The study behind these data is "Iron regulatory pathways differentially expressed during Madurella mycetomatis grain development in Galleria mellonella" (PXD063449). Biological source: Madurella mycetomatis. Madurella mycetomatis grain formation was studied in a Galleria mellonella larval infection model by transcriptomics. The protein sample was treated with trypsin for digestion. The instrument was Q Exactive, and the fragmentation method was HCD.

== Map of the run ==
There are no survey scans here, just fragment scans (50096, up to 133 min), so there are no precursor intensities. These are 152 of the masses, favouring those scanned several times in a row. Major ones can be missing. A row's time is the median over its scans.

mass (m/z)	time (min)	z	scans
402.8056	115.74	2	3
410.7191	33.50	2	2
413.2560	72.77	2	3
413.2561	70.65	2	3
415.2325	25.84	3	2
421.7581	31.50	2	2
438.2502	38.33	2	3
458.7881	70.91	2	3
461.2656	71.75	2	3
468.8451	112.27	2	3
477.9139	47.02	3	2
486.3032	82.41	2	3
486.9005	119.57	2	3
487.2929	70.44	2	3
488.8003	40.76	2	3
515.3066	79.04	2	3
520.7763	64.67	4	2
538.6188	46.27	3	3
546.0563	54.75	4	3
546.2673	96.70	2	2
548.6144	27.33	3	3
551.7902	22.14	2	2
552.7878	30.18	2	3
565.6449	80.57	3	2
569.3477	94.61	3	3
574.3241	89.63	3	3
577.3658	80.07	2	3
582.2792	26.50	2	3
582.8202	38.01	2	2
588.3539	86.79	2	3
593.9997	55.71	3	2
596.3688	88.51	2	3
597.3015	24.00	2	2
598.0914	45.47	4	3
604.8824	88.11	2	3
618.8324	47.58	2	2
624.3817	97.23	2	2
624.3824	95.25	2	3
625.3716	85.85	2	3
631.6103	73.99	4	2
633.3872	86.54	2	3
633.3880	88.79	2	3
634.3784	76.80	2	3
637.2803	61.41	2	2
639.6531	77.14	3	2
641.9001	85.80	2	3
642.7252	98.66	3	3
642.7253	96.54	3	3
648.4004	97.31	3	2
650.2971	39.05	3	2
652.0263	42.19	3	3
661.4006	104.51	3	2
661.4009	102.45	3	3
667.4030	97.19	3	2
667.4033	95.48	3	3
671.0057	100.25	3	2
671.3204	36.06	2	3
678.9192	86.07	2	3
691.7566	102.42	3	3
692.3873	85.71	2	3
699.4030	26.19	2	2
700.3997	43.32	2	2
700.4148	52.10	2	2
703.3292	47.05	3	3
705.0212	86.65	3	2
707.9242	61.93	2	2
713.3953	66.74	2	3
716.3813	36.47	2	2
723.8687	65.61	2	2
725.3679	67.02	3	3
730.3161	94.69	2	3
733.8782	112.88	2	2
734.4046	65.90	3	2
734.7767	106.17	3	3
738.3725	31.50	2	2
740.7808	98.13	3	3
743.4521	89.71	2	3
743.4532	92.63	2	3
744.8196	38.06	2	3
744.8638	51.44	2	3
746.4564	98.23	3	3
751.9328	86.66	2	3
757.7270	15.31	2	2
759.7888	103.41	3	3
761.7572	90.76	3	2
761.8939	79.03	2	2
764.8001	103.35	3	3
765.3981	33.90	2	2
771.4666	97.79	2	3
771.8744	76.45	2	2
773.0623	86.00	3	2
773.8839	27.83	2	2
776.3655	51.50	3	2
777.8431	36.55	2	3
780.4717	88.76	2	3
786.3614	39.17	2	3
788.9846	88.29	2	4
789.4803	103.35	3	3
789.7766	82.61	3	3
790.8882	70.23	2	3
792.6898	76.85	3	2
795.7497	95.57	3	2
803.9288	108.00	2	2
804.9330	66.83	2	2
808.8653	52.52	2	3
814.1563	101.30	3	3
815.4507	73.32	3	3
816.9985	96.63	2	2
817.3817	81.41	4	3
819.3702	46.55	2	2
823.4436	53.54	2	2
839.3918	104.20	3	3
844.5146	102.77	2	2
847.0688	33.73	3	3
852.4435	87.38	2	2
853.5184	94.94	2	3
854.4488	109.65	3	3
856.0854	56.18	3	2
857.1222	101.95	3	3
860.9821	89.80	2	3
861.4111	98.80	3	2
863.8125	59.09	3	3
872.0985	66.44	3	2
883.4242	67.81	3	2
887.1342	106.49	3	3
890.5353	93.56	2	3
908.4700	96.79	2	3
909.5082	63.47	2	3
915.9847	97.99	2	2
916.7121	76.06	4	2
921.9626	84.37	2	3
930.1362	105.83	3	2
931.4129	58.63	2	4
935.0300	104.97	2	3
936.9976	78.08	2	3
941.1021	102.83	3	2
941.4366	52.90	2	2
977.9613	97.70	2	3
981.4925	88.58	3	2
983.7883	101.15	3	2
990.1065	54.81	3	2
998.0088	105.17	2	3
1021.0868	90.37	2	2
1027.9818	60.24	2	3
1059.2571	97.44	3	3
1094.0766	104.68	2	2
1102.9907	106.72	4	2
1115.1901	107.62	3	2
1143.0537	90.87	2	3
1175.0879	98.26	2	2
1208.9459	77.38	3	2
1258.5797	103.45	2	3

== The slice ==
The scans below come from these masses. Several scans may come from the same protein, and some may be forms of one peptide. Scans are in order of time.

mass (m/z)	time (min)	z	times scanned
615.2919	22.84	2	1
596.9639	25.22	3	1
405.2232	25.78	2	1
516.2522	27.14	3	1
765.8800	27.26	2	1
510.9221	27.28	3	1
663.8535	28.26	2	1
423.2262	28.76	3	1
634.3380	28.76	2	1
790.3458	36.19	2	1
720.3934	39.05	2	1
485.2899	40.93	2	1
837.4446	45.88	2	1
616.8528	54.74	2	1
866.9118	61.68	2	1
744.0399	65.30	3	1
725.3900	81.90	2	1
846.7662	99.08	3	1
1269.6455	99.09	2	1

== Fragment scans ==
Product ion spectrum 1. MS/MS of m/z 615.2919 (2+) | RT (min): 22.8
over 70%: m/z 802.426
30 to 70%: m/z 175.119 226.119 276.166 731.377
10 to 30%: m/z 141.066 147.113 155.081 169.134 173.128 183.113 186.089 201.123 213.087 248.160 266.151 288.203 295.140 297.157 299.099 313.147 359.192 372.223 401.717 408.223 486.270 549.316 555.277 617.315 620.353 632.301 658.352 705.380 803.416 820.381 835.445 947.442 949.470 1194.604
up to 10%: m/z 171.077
Best match: ANPGAAMMGGPQK
P(correct): 85%
Not ruled out: other - 15%
From: Translocase of outer membrane 40 kDa subunit (MMYC01_203644, A0A175W4U9)
Peak labels: 947.442 y10, 486.270 y5, 617.315 y6, 147.113 y1, 372.223 y3, 186.089 b2

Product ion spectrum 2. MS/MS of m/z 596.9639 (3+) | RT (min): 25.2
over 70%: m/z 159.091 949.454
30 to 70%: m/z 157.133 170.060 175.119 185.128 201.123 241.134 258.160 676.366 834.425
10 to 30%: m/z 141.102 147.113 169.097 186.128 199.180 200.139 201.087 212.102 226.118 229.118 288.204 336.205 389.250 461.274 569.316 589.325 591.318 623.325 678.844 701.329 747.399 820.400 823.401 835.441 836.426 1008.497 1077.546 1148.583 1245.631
Best match: WVEEPAKDSASAETIR
P(correct): 99%
Not ruled out: none found
From: Carcinoembryonic antigen-related cell adhesion molecule 1 (MMYC01_206933, A0A175VRK8)
Peak labels: 949.454 y9, 159.091 imm W, 834.425 y8, 201.123 int(VE-CO), 258.160 a2, 175.119 y1, 676.366 y6, 623.325 y12(2+), 229.118 int(VE), 823.401 b7-NH3, 200.139 int(AK), 747.399 y7, 1077.546 y10, 1245.631 y12, 141.102 int(PA-CO), 1148.583 y11, 589.325 y5, 678.844 y13-H2O(2+), 201.087 int(AE), 288.204 y2, 169.097 int(PA), 389.250 y3

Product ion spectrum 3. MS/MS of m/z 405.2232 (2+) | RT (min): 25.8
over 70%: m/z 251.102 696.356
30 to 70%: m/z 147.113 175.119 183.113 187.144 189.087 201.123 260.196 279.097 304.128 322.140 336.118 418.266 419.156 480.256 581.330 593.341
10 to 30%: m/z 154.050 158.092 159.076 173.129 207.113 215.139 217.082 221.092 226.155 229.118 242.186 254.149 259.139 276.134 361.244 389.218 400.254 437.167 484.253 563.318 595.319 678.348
Best match: IDYGTLK
P(correct): 98%
Not ruled out: none found
From: Pyrimidine-specific carbamoyl phosphate synthase-aspartate carbamoyl transferase (MMYC01_201865, A0A175WE74)
Peak labels: 696.356 y6, 581.330 y5, 147.113 y1, 260.196 y2, 322.140 int(YGT), 418.266 y4, 304.128 int(YGT-H2O), 201.123 a2, 336.118 int(DYG), 437.167 int(DYGT), 400.254 y4-H2O, 361.244 y3, 229.118 b2, 678.348 y6-H2O, 242.186 y2-H2O, 563.318 y5-H2O

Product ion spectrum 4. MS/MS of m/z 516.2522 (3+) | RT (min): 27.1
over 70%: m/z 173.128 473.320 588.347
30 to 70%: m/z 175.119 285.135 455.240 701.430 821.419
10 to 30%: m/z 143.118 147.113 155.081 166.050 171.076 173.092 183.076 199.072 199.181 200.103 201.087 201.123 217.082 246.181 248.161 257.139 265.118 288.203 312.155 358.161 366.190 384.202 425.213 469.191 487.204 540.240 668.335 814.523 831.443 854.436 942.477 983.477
Best match: SLAEYESVKDSYR
P(correct): 99%
Not ruled out: none found
From: Pyrimidine-specific carbamoyl phosphate synthase-aspartate carbamoyl transferase (MMYC01_201865, A0A175WE74)
Peak labels: 173.128 a2, 175.119 y1, 425.213 y3, 201.123 b2, 854.436 y7, 384.202 y6(2+), 668.335 y5, 983.477 y8, 540.240 y4

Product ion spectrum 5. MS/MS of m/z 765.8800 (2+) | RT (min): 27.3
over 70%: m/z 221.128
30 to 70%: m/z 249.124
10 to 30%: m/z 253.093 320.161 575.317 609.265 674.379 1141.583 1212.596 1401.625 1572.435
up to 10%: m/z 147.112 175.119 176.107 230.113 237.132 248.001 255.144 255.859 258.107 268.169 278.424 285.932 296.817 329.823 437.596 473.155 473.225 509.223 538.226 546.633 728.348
Best match: TFAADVDHVTQQAK
P(correct): 80%
Not ruled out: other - 20%
From: Translocase of outer membrane 40 kDa subunit (MMYC01_203644, A0A175W4U9), if the peptide is right
Peak labels: 221.128 a2, 249.124 b2, 320.161 b3, 575.317 y5, 674.379 y6, 253.093 int(DH), 258.107 int(AAD), 230.113 int(TQ), 147.112 y1

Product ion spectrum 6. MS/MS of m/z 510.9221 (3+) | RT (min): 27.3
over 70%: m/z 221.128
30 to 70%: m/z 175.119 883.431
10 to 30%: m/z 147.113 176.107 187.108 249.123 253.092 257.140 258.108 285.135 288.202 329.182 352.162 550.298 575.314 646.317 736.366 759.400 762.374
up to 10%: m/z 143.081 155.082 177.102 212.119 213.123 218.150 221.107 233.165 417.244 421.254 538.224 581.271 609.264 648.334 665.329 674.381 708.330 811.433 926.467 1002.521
Best match: TFAADVDHVTQQAK
P(correct): 99%
Not ruled out: none found
From: Translocase of outer membrane 40 kDa subunit (MMYC01_203644, A0A175W4U9)
Peak labels: 221.128 a2, 258.108 int(AAD), 575.314 y5, 249.123 b2, 147.113 y1, 352.162 int(VDH), 329.182 y3-NH3, 926.467 y8, 218.150 y2, 674.381 y6, 811.433 y7

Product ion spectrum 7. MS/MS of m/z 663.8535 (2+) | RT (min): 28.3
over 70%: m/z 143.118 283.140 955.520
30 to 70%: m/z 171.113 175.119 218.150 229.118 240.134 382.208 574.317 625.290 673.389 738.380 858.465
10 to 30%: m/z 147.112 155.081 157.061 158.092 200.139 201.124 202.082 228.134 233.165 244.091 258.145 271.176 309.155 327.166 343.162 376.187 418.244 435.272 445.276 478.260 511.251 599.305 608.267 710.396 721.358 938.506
Best match: GLSNPGQVENIAK
P(correct): 99%
Not ruled out: none found
From: Translocase of outer membrane 40 kDa subunit (MMYC01_203644, A0A175W4U9)
Peak labels: 143.118 a2, 955.520 y9, 283.140 int(PGQ), 858.465 y8, 171.113 b2, 673.389 y6, 240.134 b3-H2O, 625.290 int(PGQVEN), 574.317 y5, 229.118 int(VE), 218.150 y2, 382.208 int(PGQV), 478.260 y9(2+), 511.251 int(PGQVE), 202.082 int(SN), 445.276 y4, 147.112 y1, 200.139 y2-H2O, 155.081 int(PG), 201.124 y2-NH3, 258.145 b3, 244.091 int(EN), 343.162 int(VEN), 228.134 int(QV)

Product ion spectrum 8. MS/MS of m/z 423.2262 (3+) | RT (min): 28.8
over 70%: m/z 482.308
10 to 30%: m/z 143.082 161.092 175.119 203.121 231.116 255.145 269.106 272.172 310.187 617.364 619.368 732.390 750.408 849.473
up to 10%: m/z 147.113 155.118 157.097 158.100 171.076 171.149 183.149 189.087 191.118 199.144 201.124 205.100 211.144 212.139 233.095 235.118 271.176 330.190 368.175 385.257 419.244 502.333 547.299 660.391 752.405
Best match: STMVVMHPLPR
P(correct): 99%
Not ruled out: none found
From: Pyrimidine-specific carbamoyl phosphate synthase-aspartate carbamoyl transferase (MMYC01_201865, A0A175WE74)
Peak labels: 482.308 y4, 203.121 int(MV-CO), 255.145 y2-NH3, 619.368 y5, 750.408 y6, 272.172 y2, 175.119 y1, 231.116 int(MV), 849.473 y7, 161.092 a2, 269.106 int(MH), 310.187 y5(2+), 368.175 int(VMH), 183.149 int(PL-CO), 189.087 b2, 171.149 int(VV-CO), 205.100 int(TM-CO), 171.076 b2-H2O, 233.095 int(TM), 235.118 int(HP), 199.144 int(VV), 385.257 y3, 211.144 int(PL)

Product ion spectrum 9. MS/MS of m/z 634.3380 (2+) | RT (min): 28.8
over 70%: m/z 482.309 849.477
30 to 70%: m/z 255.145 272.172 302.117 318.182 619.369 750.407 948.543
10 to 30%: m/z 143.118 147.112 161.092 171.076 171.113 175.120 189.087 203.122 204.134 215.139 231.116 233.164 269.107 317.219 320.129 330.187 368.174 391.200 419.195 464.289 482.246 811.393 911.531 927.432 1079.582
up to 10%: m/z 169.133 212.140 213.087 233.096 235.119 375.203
The same neutral mass as scan 8, in a different charge state and at about the same time. The peaks in common include scan 8's b2, y1, y2, y4, y5, y6 and y7.
Best match: STMVVMHPLPR
P(correct): 99%
Not ruled out: none found
From: Pyrimidine-specific carbamoyl phosphate synthase-aspartate carbamoyl transferase (MMYC01_201865, A0A175WE74)
Peak labels: 482.309 y4, 849.477 y7, 302.117 b3-H2O, 750.407 y6, 619.369 y5, 948.543 y8, 255.145 y2-NH3, 272.172 y2, 175.120 y1, 189.087 b2, 419.195 b4, 320.129 b3, 330.187 int(MVV), 368.174 int(VMH), 391.200 a4, 1079.582 y9, 231.116 int(MV), 203.122 int(MV-CO), 161.092 a2, 171.076 b2-H2O, 269.107 int(MH), 233.096 int(TM), 235.119 int(HP)

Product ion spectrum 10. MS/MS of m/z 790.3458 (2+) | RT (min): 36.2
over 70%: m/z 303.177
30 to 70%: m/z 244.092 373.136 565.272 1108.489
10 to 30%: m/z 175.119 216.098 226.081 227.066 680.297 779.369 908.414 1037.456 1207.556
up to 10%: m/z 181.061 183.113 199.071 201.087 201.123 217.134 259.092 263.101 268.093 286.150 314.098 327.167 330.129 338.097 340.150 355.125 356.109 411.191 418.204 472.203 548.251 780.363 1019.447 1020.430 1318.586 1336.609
Best match: NEEVAEEVDFDQR
P(correct): 99%
Not ruled out: none found
From: Pyrimidine-specific carbamoyl phosphate synthase-aspartate carbamoyl transferase (MMYC01_201865, A0A175WE74)
Peak labels: 303.177 y2, 244.092 b2, 373.136 b3, 1108.489 y9, 565.272 y4, 216.098 a2, 1037.456 y8, 908.414 y7, 1207.556 y10, 779.369 y6, 680.297 y5, 175.119 y1, 227.066 b2-NH3, 226.081 b2-H2O, 356.109 b3-NH3, 286.150 y2-NH3, 1336.609 y11, 472.203 b4, 201.087 int(AE), 1019.447 y8-H2O, 259.092 int(EE), 355.125 b3-H2O, 330.129 int(AEE), 418.204 y3, 263.101 int(DF), 1318.586 y11-H2O, 548.251 y4-NH3, 1020.430 y8-NH3

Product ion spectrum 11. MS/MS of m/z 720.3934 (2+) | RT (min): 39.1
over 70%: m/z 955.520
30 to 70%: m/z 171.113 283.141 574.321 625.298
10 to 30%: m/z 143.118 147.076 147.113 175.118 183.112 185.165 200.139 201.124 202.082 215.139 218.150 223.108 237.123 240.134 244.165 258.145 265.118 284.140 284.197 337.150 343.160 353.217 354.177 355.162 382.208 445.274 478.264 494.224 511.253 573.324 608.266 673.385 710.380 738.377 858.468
Compared with scan 7, this peptide measures about 113.08 Da heavier. Shared peaks include that scan's y1, y2, y4, y5, y6, y8, y9 and y9(2+). Shifted by that mass: scan 7's b2 to 284.197 (b3 here).
Best match: LGLSNPGQVENIAK
P(correct): 99%
Not ruled out: none found
From: Translocase of outer membrane 40 kDa subunit (MMYC01_203644, A0A175W4U9)
Peak labels: 955.520 y9, 283.141 int(PGQ), 625.298 int(PGQVEN), 171.113 b2, 574.321 y5, 858.468 y8, 218.150 y2, 478.264 y9(2+), 673.385 y6, 382.208 int(PGQV), 201.124 y2-NH3, 147.113 y1, 511.253 int(PGQVE), 445.274 y4, 240.134 int(GLS-H2O), 258.145 int(GLS), 202.082 int(SN), 143.118 a2, 343.160 int(VEN), 200.139 y2-H2O, 353.217 b4-H2O, 284.197 b3

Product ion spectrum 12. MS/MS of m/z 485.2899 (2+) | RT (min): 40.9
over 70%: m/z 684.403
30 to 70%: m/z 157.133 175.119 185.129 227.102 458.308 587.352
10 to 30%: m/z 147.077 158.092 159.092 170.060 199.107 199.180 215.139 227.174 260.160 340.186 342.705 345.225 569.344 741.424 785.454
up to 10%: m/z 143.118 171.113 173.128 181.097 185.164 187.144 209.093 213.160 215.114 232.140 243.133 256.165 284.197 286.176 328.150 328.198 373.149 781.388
Best match: ALTPEILGR
P(correct): 99%
Not ruled out: none found
From: Pyrimidine-specific carbamoyl phosphate synthase-aspartate carbamoyl transferase (MMYC01_201865, A0A175WE74)
Peak labels: 684.403 y6, 458.308 y4, 157.133 a2, 587.352 y5, 185.129 b2, 227.102 int(PE), 175.119 y1, 342.705 y6(2+), 345.225 y3, 199.107 int(TP), 227.174 int(IL), 199.180 int(IL-CO), 340.186 int(PEI), 785.454 y7, 569.344 y5-H2O, 215.139 int(LT), 158.092 y1-NH3, 232.140 y2, 171.113 int(LG), 181.097 int(TP-H2O), 286.176 b3, 328.198 y3-NH3, 187.144 int(LT-CO), 328.150 int(TPE), 209.093 int(PE-H2O), 284.197 int(ILG), 243.133 int(EI), 215.114 y2-NH3, 143.118 int(LG-CO)

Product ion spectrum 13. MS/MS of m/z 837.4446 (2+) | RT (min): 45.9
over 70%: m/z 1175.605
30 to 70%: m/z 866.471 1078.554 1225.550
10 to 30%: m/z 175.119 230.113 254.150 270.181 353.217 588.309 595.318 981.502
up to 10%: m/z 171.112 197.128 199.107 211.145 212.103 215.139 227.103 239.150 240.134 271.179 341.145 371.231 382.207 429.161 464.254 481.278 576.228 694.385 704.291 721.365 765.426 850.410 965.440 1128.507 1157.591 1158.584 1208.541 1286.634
Best match: VGLTQPPDTAVSYVAR
P(correct): 99%
Not ruled out: none found
From: Translocase of outer membrane 40 kDa subunit (MMYC01_203644, A0A175W4U9)
Peak labels: 1175.605 y11, 1078.554 y10, 866.471 y8, 981.502 y9, 588.309 y11(2+), 230.113 int(TQ), 353.217 b4-H2O, 175.119 y1, 270.181 b3, 595.318 y5, 1158.584 y11-NH3, 1157.591 y11-H2O, 212.103 int(TQ-H2O), 765.426 y7, 694.385 y6, 1286.634 y12-NH3, 197.128 int(LT-H2O), 371.231 b4, 171.112 int(GL), 215.139 int(LT), 481.278 b5-H2O

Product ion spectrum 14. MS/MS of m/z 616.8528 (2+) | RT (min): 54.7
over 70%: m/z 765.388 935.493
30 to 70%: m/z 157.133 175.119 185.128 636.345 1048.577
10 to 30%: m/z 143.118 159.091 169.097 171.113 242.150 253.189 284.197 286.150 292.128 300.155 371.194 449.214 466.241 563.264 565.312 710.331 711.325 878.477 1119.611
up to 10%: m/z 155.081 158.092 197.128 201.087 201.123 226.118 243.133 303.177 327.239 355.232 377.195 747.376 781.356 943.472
Best match: LALGLEAVYQR
P(correct): 99%
Not ruled out: none found
From: Translocase of outer membrane 40 kDa subunit (MMYC01_203644, A0A175W4U9)
Peak labels: 935.493 y8, 765.388 y6, 636.345 y5, 185.128 b2, 157.133 a2, 175.119 y1, 1048.577 y9, 466.241 y3, 878.477 y7, 565.312 y4, 171.113 int(LG), 286.150 y2-NH3, 449.214 y3-NH3, 242.150 int(ALG), 1119.611 y10, 371.194 int(GLEA), 143.118 int(LG-CO), 300.155 int(GLE), 292.128 int(YQ), 284.197 int(LGL), 201.087 int(EA), 158.092 y1-NH3, 243.133 int(LE), 303.177 y2, 747.376 y6-H2O, 355.232 b4, 327.239 a4

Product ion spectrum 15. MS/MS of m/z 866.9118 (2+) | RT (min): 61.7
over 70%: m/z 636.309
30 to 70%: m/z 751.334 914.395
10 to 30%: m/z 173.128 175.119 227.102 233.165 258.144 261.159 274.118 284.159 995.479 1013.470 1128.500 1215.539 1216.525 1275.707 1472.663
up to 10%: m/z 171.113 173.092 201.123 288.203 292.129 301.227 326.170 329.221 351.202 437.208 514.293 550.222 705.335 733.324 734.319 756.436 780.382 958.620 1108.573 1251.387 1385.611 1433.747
Best match: IFSGLSDVYN[Deamidated]GFQER
P(correct): 99%
Not ruled out: none found
From: Translocase of outer membrane 40 kDa subunit (MMYC01_203644, A0A175W4U9)
Peak labels: 636.309 y5, 751.334 y6, 914.395 y7, 233.165 a2, 1013.470 y8, 1215.539 y10, 175.119 y1, 258.144 int(SGL), 173.128 int(LS-CO), 1128.500 y9, 1472.663 y13, 261.159 b2, 274.118 int(FSG-H2O), 292.129 int(FSG), 201.123 int(LS), 1385.611 y12, 734.319 y6-NH3, 733.324 y6-H2O, 171.113 int(GL)

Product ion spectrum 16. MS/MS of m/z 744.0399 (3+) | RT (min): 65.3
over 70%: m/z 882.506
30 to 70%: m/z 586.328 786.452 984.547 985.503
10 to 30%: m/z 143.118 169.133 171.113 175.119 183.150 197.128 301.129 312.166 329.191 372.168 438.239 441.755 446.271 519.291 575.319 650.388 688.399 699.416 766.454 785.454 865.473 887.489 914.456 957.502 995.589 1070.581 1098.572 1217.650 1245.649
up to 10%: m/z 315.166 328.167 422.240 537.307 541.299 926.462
Best match: VAAPVMMTFAADVDHVTQQAK
P(correct): 60%
Not ruled out: other - 40%
From: Translocase of outer membrane 40 kDa subunit (MMYC01_203644, A0A175W4U9), if the peptide is right
Peak labels: 575.319 y5, 171.113 b2, 143.118 a2, 926.462 y8
Apparently also in the isolation window: GTSNLLLPPDKVLPPIETAVR (3+, m/z 744.10): 175.119 y1, 446.271 y4, 688.399 y6, 785.454 y7, 882.506 y8, 995.589 y9

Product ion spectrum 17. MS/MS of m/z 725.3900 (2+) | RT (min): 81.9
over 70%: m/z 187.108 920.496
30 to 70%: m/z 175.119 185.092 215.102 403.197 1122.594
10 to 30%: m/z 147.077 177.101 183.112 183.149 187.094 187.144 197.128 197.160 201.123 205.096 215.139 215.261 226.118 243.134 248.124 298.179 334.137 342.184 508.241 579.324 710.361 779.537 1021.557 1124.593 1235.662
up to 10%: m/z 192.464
Best match: DVLTTPLMFSGLR
P(correct): 99%
Not ruled out: none found
From: Translocase of outer membrane 40 kDa subunit (MMYC01_203644, A0A175W4U9)
Peak labels: 920.496 y8, 187.108 a2, 215.102 b2, 1122.594 y10, 175.119 y1, 710.361 y6, 197.128 int(LT-H2O), 1021.557 y9, 1235.662 y11, 579.324 y5, 342.184 int(PLM), 215.139 int(LT), 187.144 int(LT-CO)

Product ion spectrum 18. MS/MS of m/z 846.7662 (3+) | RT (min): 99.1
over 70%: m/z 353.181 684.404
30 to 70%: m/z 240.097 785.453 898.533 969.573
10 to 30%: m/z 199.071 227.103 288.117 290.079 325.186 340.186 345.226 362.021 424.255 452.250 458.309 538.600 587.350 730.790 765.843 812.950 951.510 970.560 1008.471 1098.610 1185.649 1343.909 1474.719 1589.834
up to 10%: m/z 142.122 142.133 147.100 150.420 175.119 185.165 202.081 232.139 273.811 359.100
Relative to scan 12, the neutral mass is about 1568.71 Da heavier. Shared peaks include that scan's y1, y2, y3, y4, y5, y6 and y7.
Best match: [Gln->pyro-Glu]-QQLVNSGQLLC[Carbamidomethyl]ESEALTPEILGR
P(correct): 99%
Not ruled out: none found
From: Pyrimidine-specific carbamoyl phosphate synthase-aspartate carbamoyl transferase (MMYC01_201865, A0A175WE74)
Peak labels: 684.404 y6, 353.181 b3, 785.453 y7, 969.573 y9, 240.097 b2, 898.533 y8, 325.186 a3, 452.250 b4, 458.309 y4, 1185.649 y11, 424.255 a4, 1098.610 y10, 290.079 int(C[Carbamidomethyl]E), 1474.719 y13, 227.103 int(PE), 345.226 y3, 340.186 int(PEI), 288.117 int(SEA), 587.350 y5, 175.119 y1, 232.139 y2, 202.081 int(NS)

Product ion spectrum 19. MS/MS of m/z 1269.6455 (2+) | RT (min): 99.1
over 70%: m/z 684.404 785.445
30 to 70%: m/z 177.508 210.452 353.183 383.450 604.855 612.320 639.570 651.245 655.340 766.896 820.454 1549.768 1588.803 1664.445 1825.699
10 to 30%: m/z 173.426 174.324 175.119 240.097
Same neutral mass as scan 18, in a different charge state and at about the same time. Shared peaks include scan 18's b2, b3, y1, y6 and y7.
Best match: [Gln->pyro-Glu]-QQLVNSGQLLC[Carbamidomethyl]ESEALTPEILGR
P(correct): 60%
Not ruled out: other - 40%
From: Pyrimidine-specific carbamoyl phosphate synthase-aspartate carbamoyl transferase (MMYC01_201865, A0A175WE74), if the peptide is right
Peak labels: 684.404 y6, 785.445 y7, 353.183 b3, 240.097 b2, 175.119 y1

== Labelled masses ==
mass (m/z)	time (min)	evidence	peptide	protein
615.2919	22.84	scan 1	ANPGAAMMGGPQK	Translocase of outer membrane 40 kDa subunit (A0A175W4U9)
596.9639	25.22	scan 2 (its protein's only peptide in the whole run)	WVEEPAKDSASAETIR	Carcinoembryonic antigen-related cell adhesion molecule 1 (A0A175VRK8) (rests on one peptide)
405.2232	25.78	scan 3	IDYGTLK	Pyrimidine-specific carbamoyl phosphate synthase-aspartate carbamoyl transferase (A0A175WE74)
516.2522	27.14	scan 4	SLAEYESVKDSYR	Pyrimidine-specific carbamoyl phosphate synthase-aspartate carbamoyl transferase (A0A175WE74)
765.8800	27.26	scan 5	TFAADVDHVTQQAK (uncertain)	Translocase of outer membrane 40 kDa subunit (A0A175W4U9), if the peptide is right
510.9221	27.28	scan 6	TFAADVDHVTQQAK	Translocase of outer membrane 40 kDa subunit (A0A175W4U9)
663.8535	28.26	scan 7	GLSNPGQVENIAK	Translocase of outer membrane 40 kDa subunit (A0A175W4U9)
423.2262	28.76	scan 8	STMVVMHPLPR	Pyrimidine-specific carbamoyl phosphate synthase-aspartate carbamoyl transferase (A0A175WE74)
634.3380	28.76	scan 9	STMVVMHPLPR	Pyrimidine-specific carbamoyl phosphate synthase-aspartate carbamoyl transferase (A0A175WE74)
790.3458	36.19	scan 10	NEEVAEEVDFDQR	Pyrimidine-specific carbamoyl phosphate synthase-aspartate carbamoyl transferase (A0A175WE74)
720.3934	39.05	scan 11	LGLSNPGQVENIAK	Translocase of outer membrane 40 kDa subunit (A0A175W4U9)
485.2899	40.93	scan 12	ALTPEILGR	Pyrimidine-specific carbamoyl phosphate synthase-aspartate carbamoyl transferase (A0A175WE74)
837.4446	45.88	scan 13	VGLTQPPDTAVSYVAR	Translocase of outer membrane 40 kDa subunit (A0A175W4U9)
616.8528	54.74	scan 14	LALGLEAVYQR	Translocase of outer membrane 40 kDa subunit (A0A175W4U9)
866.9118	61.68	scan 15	IFSGLSDVYN[Deamidated]GFQER	Translocase of outer membrane 40 kDa subunit (A0A175W4U9)
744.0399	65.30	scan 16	VAAPVMMTFAADVDHVTQQAK (uncertain)	Translocase of outer membrane 40 kDa subunit (A0A175W4U9), if the peptide is right
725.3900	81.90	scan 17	DVLTTPLMFSGLR	Translocase of outer membrane 40 kDa subunit (A0A175W4U9)
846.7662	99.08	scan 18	[Gln->pyro-Glu]-QQLVNSGQLLC[Carbamidomethyl]ESEALTPEILGR	Pyrimidine-specific carbamoyl phosphate synthase-aspartate carbamoyl transferase (A0A175WE74)
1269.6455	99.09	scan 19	[Gln->pyro-Glu]-QQLVNSGQLLC[Carbamidomethyl]ESEALTPEILGR (uncertain)	Pyrimidine-specific carbamoyl phosphate synthase-aspartate carbamoyl transferase (A0A175WE74), if the peptide is right

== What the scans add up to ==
- Scans 1, 6, 7, 11, 13, 14, 15 and 17: 8 peptides of Translocase of outer membrane 40 kDa subunit (MMYC01_203644, A0A175W4U9). These scans cover residues 17-31, 35-48, 53-65, 191-217, 257-269 and 311-324 of its 355 residues. Scans 5 and 16 may belong here too.
- Scans 3, 4, 8, 9, 10, 12 and 18: 6 peptides of Pyrimidine-specific carbamoyl phosphate synthase-aspartate carbamoyl transferase (MMYC01_201865, A0A175WE74). These scans cover residues 2135-2157, 2173-2192 and 2196-2219 of its 2245 residues. Scan 19 may belong here too.